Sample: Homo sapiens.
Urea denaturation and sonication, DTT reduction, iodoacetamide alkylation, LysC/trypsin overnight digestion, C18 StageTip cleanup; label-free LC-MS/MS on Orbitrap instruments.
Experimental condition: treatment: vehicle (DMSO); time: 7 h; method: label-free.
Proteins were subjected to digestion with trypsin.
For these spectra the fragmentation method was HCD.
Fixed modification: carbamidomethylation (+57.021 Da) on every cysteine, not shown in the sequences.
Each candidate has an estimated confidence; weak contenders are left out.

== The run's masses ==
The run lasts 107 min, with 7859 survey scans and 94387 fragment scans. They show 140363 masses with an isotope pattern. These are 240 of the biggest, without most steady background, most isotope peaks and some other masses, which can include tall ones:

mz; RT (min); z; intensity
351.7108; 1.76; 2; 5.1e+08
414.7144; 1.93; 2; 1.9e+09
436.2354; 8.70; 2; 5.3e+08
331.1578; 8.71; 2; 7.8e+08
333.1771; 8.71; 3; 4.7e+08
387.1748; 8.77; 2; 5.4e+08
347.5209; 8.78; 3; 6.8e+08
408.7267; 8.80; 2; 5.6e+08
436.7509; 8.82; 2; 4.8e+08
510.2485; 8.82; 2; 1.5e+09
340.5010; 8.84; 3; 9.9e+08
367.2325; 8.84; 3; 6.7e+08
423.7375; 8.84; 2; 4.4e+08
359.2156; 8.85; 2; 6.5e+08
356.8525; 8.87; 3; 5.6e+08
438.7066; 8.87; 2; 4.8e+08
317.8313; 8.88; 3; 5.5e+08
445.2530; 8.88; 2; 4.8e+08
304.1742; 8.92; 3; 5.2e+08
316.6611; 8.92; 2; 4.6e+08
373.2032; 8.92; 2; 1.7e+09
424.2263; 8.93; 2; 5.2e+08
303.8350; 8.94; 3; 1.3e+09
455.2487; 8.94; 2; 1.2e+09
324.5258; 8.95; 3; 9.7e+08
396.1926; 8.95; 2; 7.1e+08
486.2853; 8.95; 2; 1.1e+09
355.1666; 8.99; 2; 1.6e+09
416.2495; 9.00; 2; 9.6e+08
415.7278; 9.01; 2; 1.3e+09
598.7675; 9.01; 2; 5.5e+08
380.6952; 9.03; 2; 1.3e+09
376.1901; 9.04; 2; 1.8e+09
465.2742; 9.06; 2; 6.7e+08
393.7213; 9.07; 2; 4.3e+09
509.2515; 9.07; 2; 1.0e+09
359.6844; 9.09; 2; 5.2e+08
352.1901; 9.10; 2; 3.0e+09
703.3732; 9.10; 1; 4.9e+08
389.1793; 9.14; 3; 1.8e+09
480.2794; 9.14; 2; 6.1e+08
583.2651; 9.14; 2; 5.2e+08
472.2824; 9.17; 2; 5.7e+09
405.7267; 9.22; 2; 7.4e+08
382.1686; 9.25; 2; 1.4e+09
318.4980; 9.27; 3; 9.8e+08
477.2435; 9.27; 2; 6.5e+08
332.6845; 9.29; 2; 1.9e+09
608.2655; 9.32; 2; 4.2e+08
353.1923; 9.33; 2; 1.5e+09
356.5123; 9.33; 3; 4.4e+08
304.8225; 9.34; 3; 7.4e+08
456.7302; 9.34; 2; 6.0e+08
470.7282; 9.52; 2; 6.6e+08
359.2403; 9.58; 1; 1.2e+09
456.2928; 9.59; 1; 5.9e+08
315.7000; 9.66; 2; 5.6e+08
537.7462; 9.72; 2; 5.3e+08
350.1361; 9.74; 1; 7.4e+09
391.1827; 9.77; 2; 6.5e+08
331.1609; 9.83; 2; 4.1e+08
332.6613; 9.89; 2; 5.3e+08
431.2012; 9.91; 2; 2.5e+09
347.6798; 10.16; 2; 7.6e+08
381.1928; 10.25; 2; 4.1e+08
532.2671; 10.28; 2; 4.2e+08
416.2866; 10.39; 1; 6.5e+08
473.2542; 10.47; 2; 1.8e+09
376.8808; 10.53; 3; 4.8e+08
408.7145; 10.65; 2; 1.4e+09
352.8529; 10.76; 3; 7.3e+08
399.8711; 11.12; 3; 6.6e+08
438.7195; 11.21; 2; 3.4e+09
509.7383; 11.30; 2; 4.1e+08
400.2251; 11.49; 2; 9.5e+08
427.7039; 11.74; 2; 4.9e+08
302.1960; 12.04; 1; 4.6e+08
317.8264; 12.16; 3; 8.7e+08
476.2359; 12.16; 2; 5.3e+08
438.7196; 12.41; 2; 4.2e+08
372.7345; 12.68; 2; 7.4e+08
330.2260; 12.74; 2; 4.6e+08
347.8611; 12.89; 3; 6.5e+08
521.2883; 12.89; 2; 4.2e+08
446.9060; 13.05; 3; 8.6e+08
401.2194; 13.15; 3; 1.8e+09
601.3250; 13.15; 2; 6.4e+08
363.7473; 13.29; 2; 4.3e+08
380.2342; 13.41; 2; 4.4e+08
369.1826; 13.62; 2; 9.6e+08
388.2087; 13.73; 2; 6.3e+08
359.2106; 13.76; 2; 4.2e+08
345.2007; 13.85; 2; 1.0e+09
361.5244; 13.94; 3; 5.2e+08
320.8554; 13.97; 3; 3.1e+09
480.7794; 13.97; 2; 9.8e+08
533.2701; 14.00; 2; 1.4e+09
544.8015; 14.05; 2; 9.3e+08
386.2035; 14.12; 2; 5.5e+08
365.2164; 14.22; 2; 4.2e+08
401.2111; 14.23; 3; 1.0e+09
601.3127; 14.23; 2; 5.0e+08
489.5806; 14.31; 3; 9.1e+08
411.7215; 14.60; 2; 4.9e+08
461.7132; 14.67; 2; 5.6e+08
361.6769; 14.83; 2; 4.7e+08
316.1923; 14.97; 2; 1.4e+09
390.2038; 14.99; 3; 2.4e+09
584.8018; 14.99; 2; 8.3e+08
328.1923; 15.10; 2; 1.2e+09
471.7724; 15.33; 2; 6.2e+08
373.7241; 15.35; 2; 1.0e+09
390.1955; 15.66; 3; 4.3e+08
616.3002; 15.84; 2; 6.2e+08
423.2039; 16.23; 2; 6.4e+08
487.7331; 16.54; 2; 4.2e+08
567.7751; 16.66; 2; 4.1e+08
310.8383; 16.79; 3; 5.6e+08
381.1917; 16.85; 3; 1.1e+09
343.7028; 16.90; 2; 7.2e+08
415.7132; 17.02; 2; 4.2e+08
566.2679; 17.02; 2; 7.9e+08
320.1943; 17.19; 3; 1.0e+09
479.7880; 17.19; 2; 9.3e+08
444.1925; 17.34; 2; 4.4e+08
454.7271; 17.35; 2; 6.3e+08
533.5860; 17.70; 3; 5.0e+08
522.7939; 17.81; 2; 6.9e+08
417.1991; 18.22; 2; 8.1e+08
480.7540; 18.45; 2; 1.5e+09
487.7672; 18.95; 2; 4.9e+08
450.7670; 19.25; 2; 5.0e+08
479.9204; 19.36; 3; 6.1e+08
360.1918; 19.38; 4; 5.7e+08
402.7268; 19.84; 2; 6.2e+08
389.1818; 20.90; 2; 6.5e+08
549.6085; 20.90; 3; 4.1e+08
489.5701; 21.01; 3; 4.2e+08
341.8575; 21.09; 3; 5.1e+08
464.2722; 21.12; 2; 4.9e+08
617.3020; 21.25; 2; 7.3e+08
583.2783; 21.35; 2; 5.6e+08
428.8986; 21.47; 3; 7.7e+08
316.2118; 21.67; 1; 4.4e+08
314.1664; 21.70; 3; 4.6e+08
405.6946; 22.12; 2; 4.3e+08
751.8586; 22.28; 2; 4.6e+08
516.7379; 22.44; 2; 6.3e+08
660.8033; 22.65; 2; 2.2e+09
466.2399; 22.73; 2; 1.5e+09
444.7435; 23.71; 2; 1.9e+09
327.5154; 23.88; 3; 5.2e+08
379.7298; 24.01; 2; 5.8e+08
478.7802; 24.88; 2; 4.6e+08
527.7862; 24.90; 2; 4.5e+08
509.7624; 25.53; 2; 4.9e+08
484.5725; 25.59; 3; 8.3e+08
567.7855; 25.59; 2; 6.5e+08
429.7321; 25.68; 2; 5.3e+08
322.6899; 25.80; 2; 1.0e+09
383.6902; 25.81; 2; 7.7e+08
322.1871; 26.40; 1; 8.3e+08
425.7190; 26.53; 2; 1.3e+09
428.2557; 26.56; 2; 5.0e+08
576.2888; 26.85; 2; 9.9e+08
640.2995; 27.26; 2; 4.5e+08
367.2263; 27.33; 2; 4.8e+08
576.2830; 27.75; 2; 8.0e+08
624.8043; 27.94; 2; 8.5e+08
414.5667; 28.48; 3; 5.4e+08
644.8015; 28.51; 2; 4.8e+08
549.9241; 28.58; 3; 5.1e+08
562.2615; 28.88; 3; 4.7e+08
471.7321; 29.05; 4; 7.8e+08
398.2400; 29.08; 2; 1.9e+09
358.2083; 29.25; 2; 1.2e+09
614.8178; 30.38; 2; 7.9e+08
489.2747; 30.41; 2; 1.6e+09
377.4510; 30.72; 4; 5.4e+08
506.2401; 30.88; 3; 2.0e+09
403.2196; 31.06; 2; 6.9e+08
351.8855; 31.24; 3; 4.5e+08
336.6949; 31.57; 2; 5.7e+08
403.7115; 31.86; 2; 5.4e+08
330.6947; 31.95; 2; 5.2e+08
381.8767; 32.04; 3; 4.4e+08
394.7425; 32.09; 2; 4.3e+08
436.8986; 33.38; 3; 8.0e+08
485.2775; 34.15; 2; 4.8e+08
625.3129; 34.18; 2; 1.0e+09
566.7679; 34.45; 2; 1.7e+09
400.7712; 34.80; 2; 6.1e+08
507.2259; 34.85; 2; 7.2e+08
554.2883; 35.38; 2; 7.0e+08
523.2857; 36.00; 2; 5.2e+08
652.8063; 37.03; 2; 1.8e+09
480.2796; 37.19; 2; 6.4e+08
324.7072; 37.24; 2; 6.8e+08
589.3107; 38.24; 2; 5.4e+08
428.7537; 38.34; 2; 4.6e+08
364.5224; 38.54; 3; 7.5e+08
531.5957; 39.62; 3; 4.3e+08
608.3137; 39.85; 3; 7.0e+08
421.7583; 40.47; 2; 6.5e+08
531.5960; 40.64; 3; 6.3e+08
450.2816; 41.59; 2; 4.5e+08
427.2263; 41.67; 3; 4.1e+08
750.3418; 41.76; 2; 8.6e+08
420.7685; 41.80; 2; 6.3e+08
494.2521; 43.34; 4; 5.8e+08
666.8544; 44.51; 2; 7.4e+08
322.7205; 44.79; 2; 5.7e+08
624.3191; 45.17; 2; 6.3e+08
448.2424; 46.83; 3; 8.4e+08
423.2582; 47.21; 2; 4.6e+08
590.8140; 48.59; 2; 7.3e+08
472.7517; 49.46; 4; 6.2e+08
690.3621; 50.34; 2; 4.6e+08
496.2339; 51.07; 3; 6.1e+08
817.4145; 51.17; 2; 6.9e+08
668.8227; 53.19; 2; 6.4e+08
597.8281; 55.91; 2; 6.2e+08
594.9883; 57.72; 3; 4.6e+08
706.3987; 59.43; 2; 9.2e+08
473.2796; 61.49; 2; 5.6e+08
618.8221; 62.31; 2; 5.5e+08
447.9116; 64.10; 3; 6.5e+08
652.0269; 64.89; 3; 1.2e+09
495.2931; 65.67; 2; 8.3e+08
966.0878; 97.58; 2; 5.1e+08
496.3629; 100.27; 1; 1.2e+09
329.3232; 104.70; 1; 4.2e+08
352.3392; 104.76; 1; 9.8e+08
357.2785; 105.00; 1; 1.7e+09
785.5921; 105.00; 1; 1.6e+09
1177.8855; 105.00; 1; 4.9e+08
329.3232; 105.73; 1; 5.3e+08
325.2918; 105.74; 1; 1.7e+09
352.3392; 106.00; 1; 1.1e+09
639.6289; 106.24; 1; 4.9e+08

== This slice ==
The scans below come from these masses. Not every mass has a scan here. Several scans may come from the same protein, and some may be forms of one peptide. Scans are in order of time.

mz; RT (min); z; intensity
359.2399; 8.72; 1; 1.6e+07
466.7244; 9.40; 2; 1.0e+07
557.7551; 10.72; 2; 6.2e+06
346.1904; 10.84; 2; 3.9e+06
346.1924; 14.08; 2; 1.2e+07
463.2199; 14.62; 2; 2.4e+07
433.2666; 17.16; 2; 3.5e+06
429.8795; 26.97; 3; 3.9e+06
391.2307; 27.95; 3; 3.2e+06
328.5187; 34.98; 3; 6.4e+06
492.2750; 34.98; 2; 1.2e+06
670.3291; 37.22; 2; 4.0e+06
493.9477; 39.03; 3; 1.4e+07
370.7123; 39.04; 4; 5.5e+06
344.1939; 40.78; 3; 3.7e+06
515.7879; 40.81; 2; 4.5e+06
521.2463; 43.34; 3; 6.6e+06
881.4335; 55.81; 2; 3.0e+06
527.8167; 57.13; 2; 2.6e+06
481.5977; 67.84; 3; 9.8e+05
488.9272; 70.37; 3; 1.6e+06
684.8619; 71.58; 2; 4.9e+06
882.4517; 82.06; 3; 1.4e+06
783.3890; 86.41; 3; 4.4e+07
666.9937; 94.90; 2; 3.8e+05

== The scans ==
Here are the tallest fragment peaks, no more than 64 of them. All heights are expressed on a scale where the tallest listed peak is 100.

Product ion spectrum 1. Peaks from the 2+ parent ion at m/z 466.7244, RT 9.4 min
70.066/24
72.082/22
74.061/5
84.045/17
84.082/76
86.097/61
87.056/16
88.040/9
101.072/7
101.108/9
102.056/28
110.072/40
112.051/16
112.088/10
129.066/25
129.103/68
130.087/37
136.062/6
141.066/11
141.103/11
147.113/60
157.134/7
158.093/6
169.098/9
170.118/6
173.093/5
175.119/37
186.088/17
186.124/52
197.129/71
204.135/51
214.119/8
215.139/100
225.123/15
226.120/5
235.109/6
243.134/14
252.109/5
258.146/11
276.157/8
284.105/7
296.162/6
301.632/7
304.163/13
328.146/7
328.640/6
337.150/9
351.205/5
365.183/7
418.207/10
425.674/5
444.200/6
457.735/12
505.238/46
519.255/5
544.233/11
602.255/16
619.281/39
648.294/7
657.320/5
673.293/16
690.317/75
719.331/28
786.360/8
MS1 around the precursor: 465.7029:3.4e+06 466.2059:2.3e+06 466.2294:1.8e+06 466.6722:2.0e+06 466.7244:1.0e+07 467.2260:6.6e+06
Matched peaks: y1+ = 175.119, y2+ = 304.163, y3+ = 418.207, y4+ = 505.238, y5+ = 619.281, y6+ = 690.317, b2+ = 243.134, y1-NH3+ = 158.093, y5-NH3+ = 602.255, y5-NH3++ = 301.632, y6-NH3+ = 673.293, y6-NH3++ = 337.150, b2-H2O+ = 225.123, b3-H2O+ = 296.162, a1+ = 102.056, a2+ = 215.139, imm. E-H2O = 84.045, imm. L/I = 86.097, imm. N = 87.056, imm. R-NH3 = 112.088
Peptide: EIANSNER
Reliability: 99%

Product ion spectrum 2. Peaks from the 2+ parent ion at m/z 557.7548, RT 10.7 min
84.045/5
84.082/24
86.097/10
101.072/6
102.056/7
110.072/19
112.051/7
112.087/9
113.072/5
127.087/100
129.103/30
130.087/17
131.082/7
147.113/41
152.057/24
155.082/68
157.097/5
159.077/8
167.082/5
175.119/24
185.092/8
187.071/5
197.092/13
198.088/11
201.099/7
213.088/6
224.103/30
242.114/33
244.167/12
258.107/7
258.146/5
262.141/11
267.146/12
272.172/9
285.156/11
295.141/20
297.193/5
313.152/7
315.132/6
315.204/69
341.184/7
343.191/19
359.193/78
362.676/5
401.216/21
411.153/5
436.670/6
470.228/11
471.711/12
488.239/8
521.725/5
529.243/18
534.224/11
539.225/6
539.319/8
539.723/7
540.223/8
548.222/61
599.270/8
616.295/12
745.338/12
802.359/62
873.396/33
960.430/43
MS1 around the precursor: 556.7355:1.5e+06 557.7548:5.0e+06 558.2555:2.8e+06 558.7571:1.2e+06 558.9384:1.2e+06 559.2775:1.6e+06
Matched peaks: y1+ = 147.113, y2+ = 262.141, y3+ = 359.193, y4+ = 488.239, y5+ = 616.295, y6+ = 745.338, y7+ = 802.359, y8+ = 873.396, y9+ = 960.430, y10++ = 529.243, b2+ = 155.082, b3+ = 242.114, b4+ = 313.152, y1-H2O+ = 129.103, y1-NH3+ = 130.087, y3-H2O+ = 341.184, y4-H2O+ = 470.228, y5-NH3+ = 599.270, y9-H2O++ = 471.711, b3-H2O+ = 224.103, b4-H2O+ = 295.141, a2+ = 127.087, a4+ = 285.156, internal SA-CO = 131.082, internal PS-CO = 157.097, internal SA = 159.077, internal PS-H2O = 167.082, internal PS = 185.092, internal GE = 187.071, internal PD = 213.088, internal EQ = 258.107, internal GEQ = 315.132, imm. E-H2O = 84.045, imm. K-NH3 = 84.082, imm. Q = 101.072, imm. E = 102.056
Peptide: GPSAGEQEPDK
Reliability: 99%

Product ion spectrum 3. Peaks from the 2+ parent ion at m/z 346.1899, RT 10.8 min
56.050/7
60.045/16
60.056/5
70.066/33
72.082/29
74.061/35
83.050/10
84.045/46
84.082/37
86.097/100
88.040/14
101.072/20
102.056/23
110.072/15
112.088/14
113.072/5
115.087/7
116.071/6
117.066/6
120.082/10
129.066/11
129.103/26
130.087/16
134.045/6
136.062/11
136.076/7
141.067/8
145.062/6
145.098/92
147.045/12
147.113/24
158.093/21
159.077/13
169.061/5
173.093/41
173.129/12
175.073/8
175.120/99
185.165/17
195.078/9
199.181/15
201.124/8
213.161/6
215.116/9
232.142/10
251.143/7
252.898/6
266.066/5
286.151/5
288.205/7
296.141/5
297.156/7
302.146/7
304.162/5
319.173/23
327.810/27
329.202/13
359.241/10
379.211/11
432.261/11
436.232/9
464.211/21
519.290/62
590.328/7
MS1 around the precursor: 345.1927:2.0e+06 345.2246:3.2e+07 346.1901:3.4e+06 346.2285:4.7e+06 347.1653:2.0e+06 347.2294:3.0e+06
Matched peaks: y1+ = 175.120, y2+ = 232.142, y3+ = 319.173, y4+ = 432.261, y5+ = 519.290, y6+ = 590.328, b2+ = 173.093, y1-NH3+ = 158.093, y2-NH3+ = 215.116, y3-NH3+ = 302.146, y5-H2O++ = 251.143, a1+ = 74.061, a2+ = 145.098, internal SG-CO = 117.066, internal AS-H2O = 141.067, internal SG = 145.062, internal AS = 159.077, internal SL-CO = 173.129, internal SL = 201.124, imm. S = 60.045, imm. L/I = 86.097, imm. R-NH3 = 112.088
Peptide: TASLSGR
Reliability: 99%

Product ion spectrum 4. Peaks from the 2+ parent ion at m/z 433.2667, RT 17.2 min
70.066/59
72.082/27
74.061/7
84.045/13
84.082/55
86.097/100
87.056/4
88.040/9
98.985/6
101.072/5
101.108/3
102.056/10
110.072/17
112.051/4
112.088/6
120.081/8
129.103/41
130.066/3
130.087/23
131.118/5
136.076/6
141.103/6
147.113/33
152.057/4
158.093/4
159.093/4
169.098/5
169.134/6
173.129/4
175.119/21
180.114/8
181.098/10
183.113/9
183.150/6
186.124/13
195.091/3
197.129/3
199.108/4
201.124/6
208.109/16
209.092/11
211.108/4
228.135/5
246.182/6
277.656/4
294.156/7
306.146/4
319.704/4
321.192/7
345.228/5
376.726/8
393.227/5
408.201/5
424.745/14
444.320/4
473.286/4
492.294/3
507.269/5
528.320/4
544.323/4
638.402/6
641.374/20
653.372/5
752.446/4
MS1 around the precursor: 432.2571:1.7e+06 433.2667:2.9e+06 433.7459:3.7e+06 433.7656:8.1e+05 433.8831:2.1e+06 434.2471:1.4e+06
Matched peaks: y1+ = 147.113, y2+ = 246.182, y4+ = 444.320, y6+ = 638.402, y6++ = 319.704, y7+ = 752.446, y7++ = 376.726, b2+ = 228.135, y1-H2O+ = 129.103, y1-NH3+ = 130.087, b2-NH3+ = 211.108, internal GHV = 294.156, internal GHVV = 393.227, internal NGHV = 408.201, imm. V = 72.082, imm. K-NH3 = 84.082, imm. L/I = 86.097, imm. N = 87.056, imm. K = 101.108, imm. H = 110.072
Peptide: LNGHVVVK
Reliability: 98%

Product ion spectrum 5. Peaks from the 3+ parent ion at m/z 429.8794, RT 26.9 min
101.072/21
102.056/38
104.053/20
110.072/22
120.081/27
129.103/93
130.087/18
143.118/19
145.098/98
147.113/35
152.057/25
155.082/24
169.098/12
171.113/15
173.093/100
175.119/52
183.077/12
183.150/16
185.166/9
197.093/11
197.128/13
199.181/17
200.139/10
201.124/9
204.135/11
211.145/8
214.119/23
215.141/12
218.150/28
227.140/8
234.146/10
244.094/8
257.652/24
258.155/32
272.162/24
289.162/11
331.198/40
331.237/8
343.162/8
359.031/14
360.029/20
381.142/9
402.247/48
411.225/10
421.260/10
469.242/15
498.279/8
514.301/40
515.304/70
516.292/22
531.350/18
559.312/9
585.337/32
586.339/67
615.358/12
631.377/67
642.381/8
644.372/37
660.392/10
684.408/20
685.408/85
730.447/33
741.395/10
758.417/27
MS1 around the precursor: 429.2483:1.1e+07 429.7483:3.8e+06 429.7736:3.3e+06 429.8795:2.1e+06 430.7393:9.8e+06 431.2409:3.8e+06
Matched peaks: y1+ = 147.113, y2+ = 234.146, y3+ = 331.198, y5+ = 559.312, b4+ = 469.242, y1-H2O+ = 129.103, y1-NH3+ = 130.087, imm. E = 102.056, imm. M = 104.053
Peptide: KNPEMEDLPSK
Reliability: 90%
Likely also present: TAVAPIER/2 at m/z 428.75, with b2+ = 173.093, y1+ = 175.119, b3+ = 272.162, y4+ = 514.301, y5+ = 585.337, y6+ = 684.408

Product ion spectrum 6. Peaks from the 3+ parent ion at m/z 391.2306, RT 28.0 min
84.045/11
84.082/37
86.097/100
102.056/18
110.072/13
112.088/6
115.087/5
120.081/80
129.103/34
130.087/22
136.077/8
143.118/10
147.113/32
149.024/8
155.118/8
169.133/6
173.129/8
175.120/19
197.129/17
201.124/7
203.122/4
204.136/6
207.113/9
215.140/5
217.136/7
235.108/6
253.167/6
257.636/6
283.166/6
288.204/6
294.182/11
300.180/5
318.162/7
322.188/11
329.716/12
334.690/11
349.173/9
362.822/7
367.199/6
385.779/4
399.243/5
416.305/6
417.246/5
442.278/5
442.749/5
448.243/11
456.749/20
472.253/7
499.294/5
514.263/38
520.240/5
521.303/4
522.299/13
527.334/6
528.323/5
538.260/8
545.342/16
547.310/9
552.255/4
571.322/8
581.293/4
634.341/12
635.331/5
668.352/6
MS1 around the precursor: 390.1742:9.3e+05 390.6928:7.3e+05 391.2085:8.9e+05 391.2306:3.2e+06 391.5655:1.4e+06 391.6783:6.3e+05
Matched peaks: y1+ = 147.113, y4+ = 545.342, y5++ = 329.716, b4+ = 514.263, b4++ = 257.636, b7++ = 456.749, y1-H2O+ = 129.103, y1-NH3+ = 130.087, y4-H2O+ = 527.334, y7-H2O++ = 442.749, b2-NH3+ = 253.167, imm. E-H2O = 84.045, imm. K-NH3 = 84.082, imm. L/I = 86.097, imm. E = 102.056, imm. R-NH3 = 112.088
Peptide: LREDLERLK
Reliability: 90%
Could also be: ERVELEKLR (10%)
More than one peptide fits the precursor and some of the fragments.

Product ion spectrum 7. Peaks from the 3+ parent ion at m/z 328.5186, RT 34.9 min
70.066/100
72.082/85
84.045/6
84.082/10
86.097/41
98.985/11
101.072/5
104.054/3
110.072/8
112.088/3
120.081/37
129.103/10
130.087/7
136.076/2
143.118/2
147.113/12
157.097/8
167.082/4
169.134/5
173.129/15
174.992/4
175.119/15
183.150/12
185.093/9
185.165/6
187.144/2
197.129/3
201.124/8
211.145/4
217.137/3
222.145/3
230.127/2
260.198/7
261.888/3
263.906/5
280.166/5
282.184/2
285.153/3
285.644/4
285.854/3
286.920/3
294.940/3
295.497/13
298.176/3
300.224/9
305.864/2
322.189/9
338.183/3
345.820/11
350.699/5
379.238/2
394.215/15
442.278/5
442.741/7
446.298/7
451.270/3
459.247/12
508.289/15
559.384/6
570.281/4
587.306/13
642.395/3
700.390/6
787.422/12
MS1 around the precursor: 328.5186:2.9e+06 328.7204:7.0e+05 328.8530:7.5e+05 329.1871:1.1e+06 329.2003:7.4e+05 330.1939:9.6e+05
Matched peaks: y1+ = 175.119, y2+ = 322.189, y3+ = 459.247, y3++ = 230.127, y4+ = 587.306, y5+ = 700.390, y5++ = 350.699, y6+ = 787.422, y6++ = 394.215, y7++ = 442.741, y7+++ = 295.497, b2+ = 197.129, y4-NH3+ = 570.281, y4-NH3++ = 285.644, b4-H2O+ = 379.238, a2+ = 169.134, internal PS-CO = 157.097, internal PS-H2O = 167.082, internal SL-CO = 173.129, internal PS = 185.093, internal SL = 201.124, internal PSL-H2O = 280.166, internal PSL = 298.176, imm. P = 70.066, imm. V = 72.082, imm. Q-NH3 = 84.045, imm. L/I = 86.097, imm. Q = 101.072, imm. H = 110.072, imm. R-NH3 = 112.088, imm. F = 120.081
Peptide: VPSLQHFR
Reliability: 99%

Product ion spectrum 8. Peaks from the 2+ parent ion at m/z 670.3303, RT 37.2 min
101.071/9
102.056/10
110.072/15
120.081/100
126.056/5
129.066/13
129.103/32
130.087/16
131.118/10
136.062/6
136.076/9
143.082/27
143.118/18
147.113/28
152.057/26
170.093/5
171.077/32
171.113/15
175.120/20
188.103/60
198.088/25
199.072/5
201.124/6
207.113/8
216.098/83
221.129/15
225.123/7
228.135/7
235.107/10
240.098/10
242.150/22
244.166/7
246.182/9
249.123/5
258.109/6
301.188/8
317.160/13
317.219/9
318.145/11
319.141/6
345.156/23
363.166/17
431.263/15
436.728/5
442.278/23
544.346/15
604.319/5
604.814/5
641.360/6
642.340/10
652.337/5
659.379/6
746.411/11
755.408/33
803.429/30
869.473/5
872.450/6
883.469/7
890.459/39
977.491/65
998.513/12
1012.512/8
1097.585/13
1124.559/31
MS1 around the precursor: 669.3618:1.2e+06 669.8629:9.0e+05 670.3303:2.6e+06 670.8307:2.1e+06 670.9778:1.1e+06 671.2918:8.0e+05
Matched peaks: y1+ = 147.113, y2+ = 246.182, y3+ = 317.219, y4+ = 431.263, y5+ = 544.346, y6+ = 659.379, y7+ = 746.411, y8+ = 803.429, y9+ = 890.459, y10+ = 977.491, y11+ = 1124.559, b2+ = 216.098, b3+ = 363.166, y1-H2O+ = 129.103, y1-NH3+ = 130.087, y6-H2O+ = 641.360, y9-H2O+ = 872.450, y9-H2O++ = 436.728, b2-H2O+ = 198.088, b2-NH3+ = 199.072, b3-H2O+ = 345.156, a2+ = 188.103, internal AV-CO = 143.118, internal AV = 171.113, internal FS-CO = 207.113, internal TF-CO = 221.129, internal LN = 228.135, internal FS = 235.107, internal TF = 249.123, imm. F = 120.081
Peptide: NTFSSGSDLNAVK
Reliability: 99%

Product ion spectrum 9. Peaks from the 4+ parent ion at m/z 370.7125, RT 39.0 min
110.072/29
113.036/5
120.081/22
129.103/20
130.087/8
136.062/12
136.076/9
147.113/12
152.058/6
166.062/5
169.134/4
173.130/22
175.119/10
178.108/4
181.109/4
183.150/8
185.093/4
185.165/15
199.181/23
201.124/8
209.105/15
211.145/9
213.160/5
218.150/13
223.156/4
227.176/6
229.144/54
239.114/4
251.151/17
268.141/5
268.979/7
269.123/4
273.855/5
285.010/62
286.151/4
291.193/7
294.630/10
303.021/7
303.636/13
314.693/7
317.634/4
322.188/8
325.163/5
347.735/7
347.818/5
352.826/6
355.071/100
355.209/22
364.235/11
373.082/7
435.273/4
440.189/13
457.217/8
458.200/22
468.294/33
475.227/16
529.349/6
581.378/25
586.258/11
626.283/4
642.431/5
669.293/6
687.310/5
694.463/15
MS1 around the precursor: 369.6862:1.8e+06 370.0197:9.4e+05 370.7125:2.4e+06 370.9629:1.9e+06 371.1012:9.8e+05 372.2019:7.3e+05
Matched peaks: y1+ = 147.113, y2+ = 218.150, y3+ = 355.209, y3++ = 178.108, y4+ = 468.294, y5+ = 581.378, y5++ = 291.193, y6+ = 694.463, y6++ = 347.735, b2+ = 286.151, b4+ = 458.200, b5+ = 586.258, b6+ = 687.310, y1-H2O+ = 129.103, y1-NH3+ = 130.087, y2-NH3+ = 201.124, b2-H2O+ = 268.141, b2-NH3+ = 269.123, b3-H2O+ = 325.163, b4-H2O+ = 440.189, b6-H2O+ = 669.293, internal LHA = 322.188, internal ILH = 364.235, internal ILHA = 435.273, internal RGDQ = 457.217, imm. H = 110.072
Peptide: ERGDQTVLILHAK
Reliability: 99%

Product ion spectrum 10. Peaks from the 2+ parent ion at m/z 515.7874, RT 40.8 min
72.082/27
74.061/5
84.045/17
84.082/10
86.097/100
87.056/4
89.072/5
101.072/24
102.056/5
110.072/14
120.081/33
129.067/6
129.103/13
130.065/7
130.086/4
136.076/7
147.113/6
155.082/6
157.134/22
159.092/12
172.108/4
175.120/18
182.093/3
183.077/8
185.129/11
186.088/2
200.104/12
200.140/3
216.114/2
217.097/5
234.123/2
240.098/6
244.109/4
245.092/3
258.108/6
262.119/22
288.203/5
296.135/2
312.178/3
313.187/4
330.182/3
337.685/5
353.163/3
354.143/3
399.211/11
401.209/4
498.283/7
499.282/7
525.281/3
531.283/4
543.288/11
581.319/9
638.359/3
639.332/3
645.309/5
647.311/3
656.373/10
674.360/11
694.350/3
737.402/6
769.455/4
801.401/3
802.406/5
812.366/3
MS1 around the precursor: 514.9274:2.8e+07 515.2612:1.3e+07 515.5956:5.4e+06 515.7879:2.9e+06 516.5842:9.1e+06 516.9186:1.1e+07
Matched peaks: y1+ = 147.113, y5+ = 543.288, y6+ = 656.373, y7+ = 769.455, b2+ = 262.119, y1-H2O+ = 129.103, y1-NH3+ = 130.086, y5-H2O+ = 525.281, y6-H2O+ = 638.359, b2-H2O+ = 244.109, b2-NH3+ = 245.092, a2+ = 234.123, internal GTH = 296.135, imm. T = 74.061, imm. K-NH3 = 84.082, imm. L/I = 86.097, imm. N = 87.056, imm. H = 110.072, imm. F = 120.081
Peptide: FNILGTHTK
Reliability: 99%

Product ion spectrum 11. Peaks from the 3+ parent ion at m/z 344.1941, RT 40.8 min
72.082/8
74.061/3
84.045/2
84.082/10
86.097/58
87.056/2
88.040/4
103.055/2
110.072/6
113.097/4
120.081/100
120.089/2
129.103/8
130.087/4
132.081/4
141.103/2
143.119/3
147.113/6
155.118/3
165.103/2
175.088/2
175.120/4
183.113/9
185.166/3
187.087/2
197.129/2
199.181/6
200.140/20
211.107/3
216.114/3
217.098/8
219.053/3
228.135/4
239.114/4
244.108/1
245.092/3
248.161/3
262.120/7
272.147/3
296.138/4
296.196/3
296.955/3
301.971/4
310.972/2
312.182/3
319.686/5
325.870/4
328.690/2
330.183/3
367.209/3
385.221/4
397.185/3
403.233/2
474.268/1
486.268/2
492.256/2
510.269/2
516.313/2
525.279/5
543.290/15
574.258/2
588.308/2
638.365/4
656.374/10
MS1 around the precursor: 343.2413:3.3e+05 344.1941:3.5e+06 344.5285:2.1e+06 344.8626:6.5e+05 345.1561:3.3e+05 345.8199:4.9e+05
Same neutral mass as scan 10, at another charge and at about the same time. Recurring here: scan 10's b2+, y1+, y5+ and y6+.
Matched peaks: y1+ = 147.113, y1++ = 74.061, y2+ = 248.161, y3+ = 385.221, y4+ = 486.268, y5+ = 543.290, y5++ = 272.147, y6+ = 656.374, y6++ = 328.690, b2+ = 262.120, y1-H2O+ = 129.103, y1-NH3+ = 130.087, y3-H2O+ = 367.209, y5-H2O+ = 525.279, y6-H2O+ = 638.365, y6-H2O++ = 319.686, b2-H2O+ = 244.108, b2-NH3+ = 245.092, internal NI-CO = 200.140, internal NI = 228.135, internal TH = 239.114, internal GTH = 296.138, internal GTHT = 397.185, imm. K-NH3 = 84.082, imm. L/I = 86.097, imm. N = 87.056, imm. H = 110.072, imm. F = 120.081
Peptide: FNILGTHTK
Reliability: 99%

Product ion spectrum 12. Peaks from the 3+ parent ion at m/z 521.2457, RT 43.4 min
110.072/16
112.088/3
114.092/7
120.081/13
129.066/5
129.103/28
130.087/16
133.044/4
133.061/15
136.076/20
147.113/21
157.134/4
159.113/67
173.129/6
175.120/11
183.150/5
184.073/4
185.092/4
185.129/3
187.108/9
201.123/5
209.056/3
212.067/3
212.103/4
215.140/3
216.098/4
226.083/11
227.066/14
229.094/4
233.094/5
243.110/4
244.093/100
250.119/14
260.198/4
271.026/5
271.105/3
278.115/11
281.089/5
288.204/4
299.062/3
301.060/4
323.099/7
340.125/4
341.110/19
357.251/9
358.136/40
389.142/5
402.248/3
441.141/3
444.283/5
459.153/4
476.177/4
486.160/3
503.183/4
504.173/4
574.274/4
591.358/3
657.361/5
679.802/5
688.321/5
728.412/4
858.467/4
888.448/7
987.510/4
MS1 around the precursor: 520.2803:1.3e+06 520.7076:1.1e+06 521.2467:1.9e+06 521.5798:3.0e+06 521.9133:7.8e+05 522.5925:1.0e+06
Matched peaks: y1+ = 147.113, y2+ = 260.198, y3+ = 357.251, y4+ = 444.283, y5+ = 591.358, y6+ = 728.412, y7+ = 888.448, y8+ = 987.510, y9++ = 574.274, y11++ = 688.321, b2+ = 187.108, y1-H2O+ = 129.103, y1-NH3+ = 130.087, y11-NH3++ = 679.802, a2+ = 159.113, imm. H = 110.072, imm. F = 120.081, imm. C(cam) = 133.044
Peptide: SVNNCVCHFSPLK
Reliability: 99%

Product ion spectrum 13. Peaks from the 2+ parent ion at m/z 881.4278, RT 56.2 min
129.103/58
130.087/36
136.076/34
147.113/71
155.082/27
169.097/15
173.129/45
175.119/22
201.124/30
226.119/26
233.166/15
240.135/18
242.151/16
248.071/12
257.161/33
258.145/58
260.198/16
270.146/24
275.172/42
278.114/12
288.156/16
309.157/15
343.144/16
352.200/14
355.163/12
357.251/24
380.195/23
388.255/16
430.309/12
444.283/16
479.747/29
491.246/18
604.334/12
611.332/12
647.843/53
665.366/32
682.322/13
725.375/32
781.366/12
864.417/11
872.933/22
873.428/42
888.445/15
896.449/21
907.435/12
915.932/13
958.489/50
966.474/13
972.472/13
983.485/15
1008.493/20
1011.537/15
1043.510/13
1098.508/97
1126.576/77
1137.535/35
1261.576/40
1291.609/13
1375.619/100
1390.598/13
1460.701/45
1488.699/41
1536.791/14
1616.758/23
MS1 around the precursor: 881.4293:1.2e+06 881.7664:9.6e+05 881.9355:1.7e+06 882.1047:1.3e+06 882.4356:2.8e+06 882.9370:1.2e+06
Relative to scan 12, the neutral mass is about 200.13 Da heavier. The peaks in common include that scan's y1+, y2+, y3+, y4+ and y7+.
Matched peaks: y1+ = 147.113, y2+ = 260.198, y3+ = 357.251, y4+ = 444.283, y7+ = 888.445, y10+ = 1261.576, y11+ = 1375.619, y13++ = 781.366, b2+ = 201.124, b3+ = 288.156, y1-H2O+ = 129.103, y1-NH3+ = 130.087, b3-H2O+ = 270.146, a2+ = 173.129
Peptide: SISVNNCVCHFSPLK
Reliability: 99%

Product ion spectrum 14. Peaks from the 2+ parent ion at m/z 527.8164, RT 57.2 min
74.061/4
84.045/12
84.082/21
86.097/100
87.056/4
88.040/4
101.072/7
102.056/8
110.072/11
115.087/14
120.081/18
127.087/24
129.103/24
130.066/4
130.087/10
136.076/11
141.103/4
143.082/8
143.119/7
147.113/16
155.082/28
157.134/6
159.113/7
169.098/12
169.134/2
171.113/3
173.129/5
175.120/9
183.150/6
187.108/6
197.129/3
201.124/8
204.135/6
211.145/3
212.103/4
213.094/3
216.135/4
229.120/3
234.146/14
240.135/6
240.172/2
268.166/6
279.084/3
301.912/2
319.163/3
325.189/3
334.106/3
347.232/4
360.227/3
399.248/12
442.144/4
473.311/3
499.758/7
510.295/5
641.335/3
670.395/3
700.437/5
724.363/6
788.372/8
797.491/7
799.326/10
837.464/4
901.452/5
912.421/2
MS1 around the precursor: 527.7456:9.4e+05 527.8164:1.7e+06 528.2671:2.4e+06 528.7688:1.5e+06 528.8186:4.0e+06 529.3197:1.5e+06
Matched peaks: y1+ = 147.113, y3+ = 360.227, y4+ = 473.311, y6+ = 700.437, y7+ = 797.491, y7++ = 399.248, b2+ = 187.108, y1-H2O+ = 129.103, y1-NH3+ = 130.087, b2-H2O+ = 169.098, b3-H2O+ = 240.135, a2+ = 159.113, internal PNL = 325.189, imm. K-NH3 = 84.082, imm. L/I = 86.097, imm. N = 87.056
Peptide: VSAPNLLNVK
Reliability: 99%
Likely also present: GPLM[Oxidation]MYISK/2 at m/z 528.27, with b2+ = 155.082, y2+ = 234.146, b3+ = 268.166, y3+ = 347.232, y4+ = 510.295, y5+ = 641.335, y6+ = 788.372, y7+ = 901.452

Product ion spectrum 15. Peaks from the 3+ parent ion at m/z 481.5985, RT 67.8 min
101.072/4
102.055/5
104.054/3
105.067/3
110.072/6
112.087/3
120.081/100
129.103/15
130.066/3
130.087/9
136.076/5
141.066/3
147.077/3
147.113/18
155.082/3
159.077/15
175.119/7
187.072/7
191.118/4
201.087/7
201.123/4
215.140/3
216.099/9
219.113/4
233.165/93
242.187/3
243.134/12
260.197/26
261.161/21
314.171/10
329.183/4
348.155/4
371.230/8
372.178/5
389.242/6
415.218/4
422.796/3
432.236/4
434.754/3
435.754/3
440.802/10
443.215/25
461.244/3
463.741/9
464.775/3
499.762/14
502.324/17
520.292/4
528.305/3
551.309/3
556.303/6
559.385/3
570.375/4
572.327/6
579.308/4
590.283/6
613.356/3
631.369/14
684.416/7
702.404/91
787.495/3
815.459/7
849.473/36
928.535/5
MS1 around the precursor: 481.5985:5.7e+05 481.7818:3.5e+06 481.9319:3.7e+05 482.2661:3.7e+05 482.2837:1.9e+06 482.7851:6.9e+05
Matched peaks: y1+ = 147.113, y5+ = 570.375, y6+ = 684.416, y7+ = 815.459, y8+ = 928.535, y8++ = 464.775, b2+ = 187.072, y1-H2O+ = 129.103, y1-NH3+ = 130.087, y9-NH3++ = 520.292, a2+ = 159.077, imm. Q = 101.072, imm. M = 104.054, imm. R-NH3 = 112.087
Peptide: DALSQLMNGPIRK
Reliability: 90%
Likely also present: LFAELEIK/2 at m/z 481.78, with y2+ = 260.197, b2+ = 261.161, y3+ = 389.242, b4+ = 461.244, y4+ = 502.324, y5+ = 631.369, y6+ = 702.404, y7+ = 849.473

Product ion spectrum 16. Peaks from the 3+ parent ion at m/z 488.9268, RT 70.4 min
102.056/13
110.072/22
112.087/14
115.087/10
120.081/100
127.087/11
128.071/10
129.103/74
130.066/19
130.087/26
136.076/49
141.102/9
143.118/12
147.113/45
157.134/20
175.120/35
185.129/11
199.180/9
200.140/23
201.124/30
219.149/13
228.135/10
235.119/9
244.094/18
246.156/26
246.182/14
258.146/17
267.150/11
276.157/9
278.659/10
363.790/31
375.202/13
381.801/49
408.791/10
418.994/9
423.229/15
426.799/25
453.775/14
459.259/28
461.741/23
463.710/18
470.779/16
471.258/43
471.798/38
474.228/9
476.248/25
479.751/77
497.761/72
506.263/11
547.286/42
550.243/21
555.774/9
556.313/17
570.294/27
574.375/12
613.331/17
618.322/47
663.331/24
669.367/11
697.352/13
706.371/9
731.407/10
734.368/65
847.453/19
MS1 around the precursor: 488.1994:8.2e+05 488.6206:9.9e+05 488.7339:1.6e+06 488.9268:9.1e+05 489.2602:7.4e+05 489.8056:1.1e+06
Matched peaks: y1+ = 175.120, y2+ = 246.156, y3+ = 375.202, y4+ = 476.248, y5+ = 547.286, y6+ = 618.322, y7+ = 731.407, b4+ = 550.243, b5+ = 663.331, b6+ = 734.368, b7+ = 847.453, a6+ = 706.371, imm. E = 102.056, imm. R-NH3 = 112.087, imm. F = 120.081
Peptide: MRFDLALAATEAR
Reliability: 99%

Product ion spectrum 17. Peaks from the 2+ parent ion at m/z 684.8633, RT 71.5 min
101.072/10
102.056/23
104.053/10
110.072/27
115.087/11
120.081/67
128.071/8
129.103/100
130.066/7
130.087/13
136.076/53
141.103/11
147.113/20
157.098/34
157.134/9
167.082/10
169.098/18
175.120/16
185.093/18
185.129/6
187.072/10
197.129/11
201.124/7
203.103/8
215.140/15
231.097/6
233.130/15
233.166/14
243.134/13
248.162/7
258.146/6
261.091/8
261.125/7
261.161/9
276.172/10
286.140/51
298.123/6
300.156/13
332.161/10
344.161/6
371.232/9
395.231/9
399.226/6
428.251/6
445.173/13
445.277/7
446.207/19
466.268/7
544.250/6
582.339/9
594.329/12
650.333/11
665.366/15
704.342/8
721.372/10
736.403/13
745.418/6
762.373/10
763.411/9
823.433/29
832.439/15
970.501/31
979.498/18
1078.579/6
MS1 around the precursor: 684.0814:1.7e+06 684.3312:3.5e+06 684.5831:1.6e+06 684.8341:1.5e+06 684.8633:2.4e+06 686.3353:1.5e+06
Matched peaks: y1+ = 147.113, y2+ = 248.162, y3+ = 395.231, y4+ = 466.268, y6+ = 594.329, y7+ = 665.366, y8+ = 736.403, y9+ = 823.433, y10+ = 970.501, b2+ = 157.098, b3+ = 286.140, b4+ = 399.226, y1-NH3+ = 130.087, a2+ = 129.103, a3+ = 258.146, a4+ = 371.232, internal GE = 187.072, internal EI-CO = 215.140, internal IF-CO = 233.166, internal EI = 243.134, internal IF = 261.161, internal GEI = 300.156, imm. E = 102.056, imm. F = 120.081
Peptide: VGEIFSAAGAAFTK
Reliability: 99%

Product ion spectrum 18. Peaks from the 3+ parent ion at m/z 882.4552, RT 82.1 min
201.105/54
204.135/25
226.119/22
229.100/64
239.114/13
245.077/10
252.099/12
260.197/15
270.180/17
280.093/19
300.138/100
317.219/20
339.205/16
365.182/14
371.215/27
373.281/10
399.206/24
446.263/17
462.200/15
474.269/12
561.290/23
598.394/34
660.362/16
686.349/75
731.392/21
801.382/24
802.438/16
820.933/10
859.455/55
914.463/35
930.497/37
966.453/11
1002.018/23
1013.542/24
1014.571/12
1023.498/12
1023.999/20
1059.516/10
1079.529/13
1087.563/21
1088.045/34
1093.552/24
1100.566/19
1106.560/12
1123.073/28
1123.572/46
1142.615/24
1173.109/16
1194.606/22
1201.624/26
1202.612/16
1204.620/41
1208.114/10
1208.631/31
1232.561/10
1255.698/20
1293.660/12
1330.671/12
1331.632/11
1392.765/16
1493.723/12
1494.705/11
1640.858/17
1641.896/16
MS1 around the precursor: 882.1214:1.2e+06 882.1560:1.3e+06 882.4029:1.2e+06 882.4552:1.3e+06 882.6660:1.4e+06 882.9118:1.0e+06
Matched peaks: y2+ = 260.197, y3+ = 373.281, y6+ = 598.394, y11+ = 1142.615, y12+ = 1255.698, y13+ = 1392.765, y15+ = 1640.858, y15++ = 820.933, y18++ = 1023.498, y20++ = 1087.563, y21++ = 1123.073, y23++ = 1208.114, b2+ = 229.100, b3+ = 300.138, b4+ = 399.206, b18++ = 966.453, a2+ = 201.105, internal PGA = 226.119, internal PGAL = 339.205, y18++ isotope = 1023.999, y21++ isotope = 1123.572
Peptide: PMAVAGANQYTFHLEATENPGALIK via the M+2 peak
Reliability: 90%

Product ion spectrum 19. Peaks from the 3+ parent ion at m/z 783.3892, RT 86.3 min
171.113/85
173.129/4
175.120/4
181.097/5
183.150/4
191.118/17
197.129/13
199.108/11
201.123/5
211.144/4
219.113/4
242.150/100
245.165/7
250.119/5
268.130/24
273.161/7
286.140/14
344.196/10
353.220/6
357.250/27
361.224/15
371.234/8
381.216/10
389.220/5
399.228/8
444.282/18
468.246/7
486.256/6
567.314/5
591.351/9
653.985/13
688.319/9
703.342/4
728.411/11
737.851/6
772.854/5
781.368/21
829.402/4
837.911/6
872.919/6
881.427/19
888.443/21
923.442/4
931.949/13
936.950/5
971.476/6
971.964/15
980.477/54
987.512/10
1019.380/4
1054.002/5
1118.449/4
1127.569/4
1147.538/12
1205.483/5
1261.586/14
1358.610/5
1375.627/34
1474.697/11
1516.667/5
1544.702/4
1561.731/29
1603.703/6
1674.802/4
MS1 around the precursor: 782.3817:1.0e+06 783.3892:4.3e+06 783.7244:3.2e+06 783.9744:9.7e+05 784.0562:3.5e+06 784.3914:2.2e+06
Compared with scan 13, the neutral mass is about 586.30 Da heavier. Shared peaks include scan 13's y3+, y4+, y7+, y10+, y11+ and y13++.
Matched peaks: y3+ = 357.250, y4+ = 444.282, y5+ = 591.351, y6+ = 728.411, y7+ = 888.443, y8+ = 987.512, y9+ = 1147.538, y10+ = 1261.586, y11+ = 1375.627, y11++ = 688.319, y12+ = 1474.697, y12++ = 737.851, y13+ = 1561.731, y13++ = 781.368, y14+ = 1674.802, y14++ = 837.911, y15++ = 881.427, y16++ = 931.949, y17++ = 980.477, y18++ = 1054.002, b2+ = 171.113, b3+ = 242.150, b4+ = 389.220, y11-NH3+ = 1358.610, y13-NH3+ = 1544.702, y13-NH3++ = 772.854, y14-NH3++ = 829.402, y15-NH3++ = 872.919, y16-NH3++ = 923.442, y17-H2O++ = 971.476, y17-NH3++ = 971.964, a4+ = 361.224, internal SI-CO = 173.129, internal PT-H2O = 181.097, internal PL-CO = 183.150, internal AF-CO = 191.118, internal PT = 199.108, internal SI = 201.123, internal PL = 211.144, internal AF = 219.113, internal PTS-H2O = 268.130, internal PTS = 286.140, internal PTSI = 399.228, internal PTSIS = 486.256
Peptide: GIAFPTSISVNNCVCHFSPLK
Reliability: 99%

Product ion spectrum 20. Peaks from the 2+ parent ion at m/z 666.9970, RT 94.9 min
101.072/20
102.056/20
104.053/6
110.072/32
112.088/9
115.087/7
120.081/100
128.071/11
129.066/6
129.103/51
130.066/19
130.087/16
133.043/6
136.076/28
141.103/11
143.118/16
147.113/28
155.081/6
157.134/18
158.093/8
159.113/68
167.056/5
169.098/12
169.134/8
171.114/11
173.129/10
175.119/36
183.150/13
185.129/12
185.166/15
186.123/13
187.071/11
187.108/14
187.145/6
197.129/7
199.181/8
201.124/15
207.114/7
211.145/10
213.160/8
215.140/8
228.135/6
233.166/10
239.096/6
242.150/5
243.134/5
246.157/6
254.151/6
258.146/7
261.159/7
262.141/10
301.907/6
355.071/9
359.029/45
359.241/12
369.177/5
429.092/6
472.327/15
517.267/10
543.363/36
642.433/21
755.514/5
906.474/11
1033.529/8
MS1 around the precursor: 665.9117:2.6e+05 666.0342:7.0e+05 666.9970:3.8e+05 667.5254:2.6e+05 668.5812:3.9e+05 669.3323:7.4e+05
Matched peaks: none made
Peptide: unknown
A peptide near this m/z would explain some peaks: GKLPIVNDCDELVAIIAR/3 at m/z 666.03, with y1+ = 175.119, b2+ = 186.123, y2+ = 246.157, y3+ = 359.241, y4+ = 472.327, y5+ = 543.363, y6+ = 642.433, y7+ = 755.514

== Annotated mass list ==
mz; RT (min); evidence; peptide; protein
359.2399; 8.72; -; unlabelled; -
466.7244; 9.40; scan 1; EIANSNER; TFAP4
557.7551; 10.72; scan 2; GPSAGEQEPDK; a variant or close relative of METAP2
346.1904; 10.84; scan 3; TASLSGR; ECHDC1
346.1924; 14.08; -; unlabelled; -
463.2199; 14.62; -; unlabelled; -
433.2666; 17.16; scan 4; LNGHVVVK; MLEC
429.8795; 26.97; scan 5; KNPEMEDLPSK; NVL
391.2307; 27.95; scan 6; LREDLERLK; -
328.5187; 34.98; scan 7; VPSLQHFR; TFAP4
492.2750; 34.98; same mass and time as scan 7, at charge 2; VPSLQHFR; TFAP4
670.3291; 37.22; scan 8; NTFSSGSDLNAVK; ECHDC1
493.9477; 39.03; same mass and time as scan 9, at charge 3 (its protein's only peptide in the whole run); ERGDQTVLILHAK; RBPJ (rests on one peptide)
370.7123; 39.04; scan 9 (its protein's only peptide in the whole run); ERGDQTVLILHAK; RBPJ (rests on one peptide)
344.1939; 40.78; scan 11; FNILGTHTK; STAT1
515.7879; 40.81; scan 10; FNILGTHTK; STAT1
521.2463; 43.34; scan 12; SVNNCVCHFSPLK; PA2G4
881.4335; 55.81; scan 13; SISVNNCVCHFSPLK; PA2G4
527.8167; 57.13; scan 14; VSAPNLLNVK; NEMF
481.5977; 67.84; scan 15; DALSQLMNGPIRK; SCPEP1
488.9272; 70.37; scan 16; MRFDLALAATEAR; CTR9
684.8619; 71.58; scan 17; VGEIFSAAGAAFTK; BACC1
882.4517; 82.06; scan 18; PMAVAGANQYTFHLEATENPGALIK via the M+2 peak; -
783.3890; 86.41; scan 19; GIAFPTSISVNNCVCHFSPLK; PA2G4
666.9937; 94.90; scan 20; unlabelled; -

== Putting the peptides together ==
- Scans 1 and 7: 2 peptides of Transcription factor AP-4 (TFAP4, Q01664). These scans cover residues 11-18 and 51-58 of its 338 residues.
- Scans 3 and 8: 2 peptides of Ethylmalonyl-CoA decarboxylase (ECHDC1, Q9NTX5). These scans cover residues 14-20 and 109-121 of its 307 residues.
- Scans 12, 13 and 19: 3 peptides of Proliferation-associated protein 2G4 (PA2G4, Q9UQ80). These scans cover residues 73-93 of its 394 residues.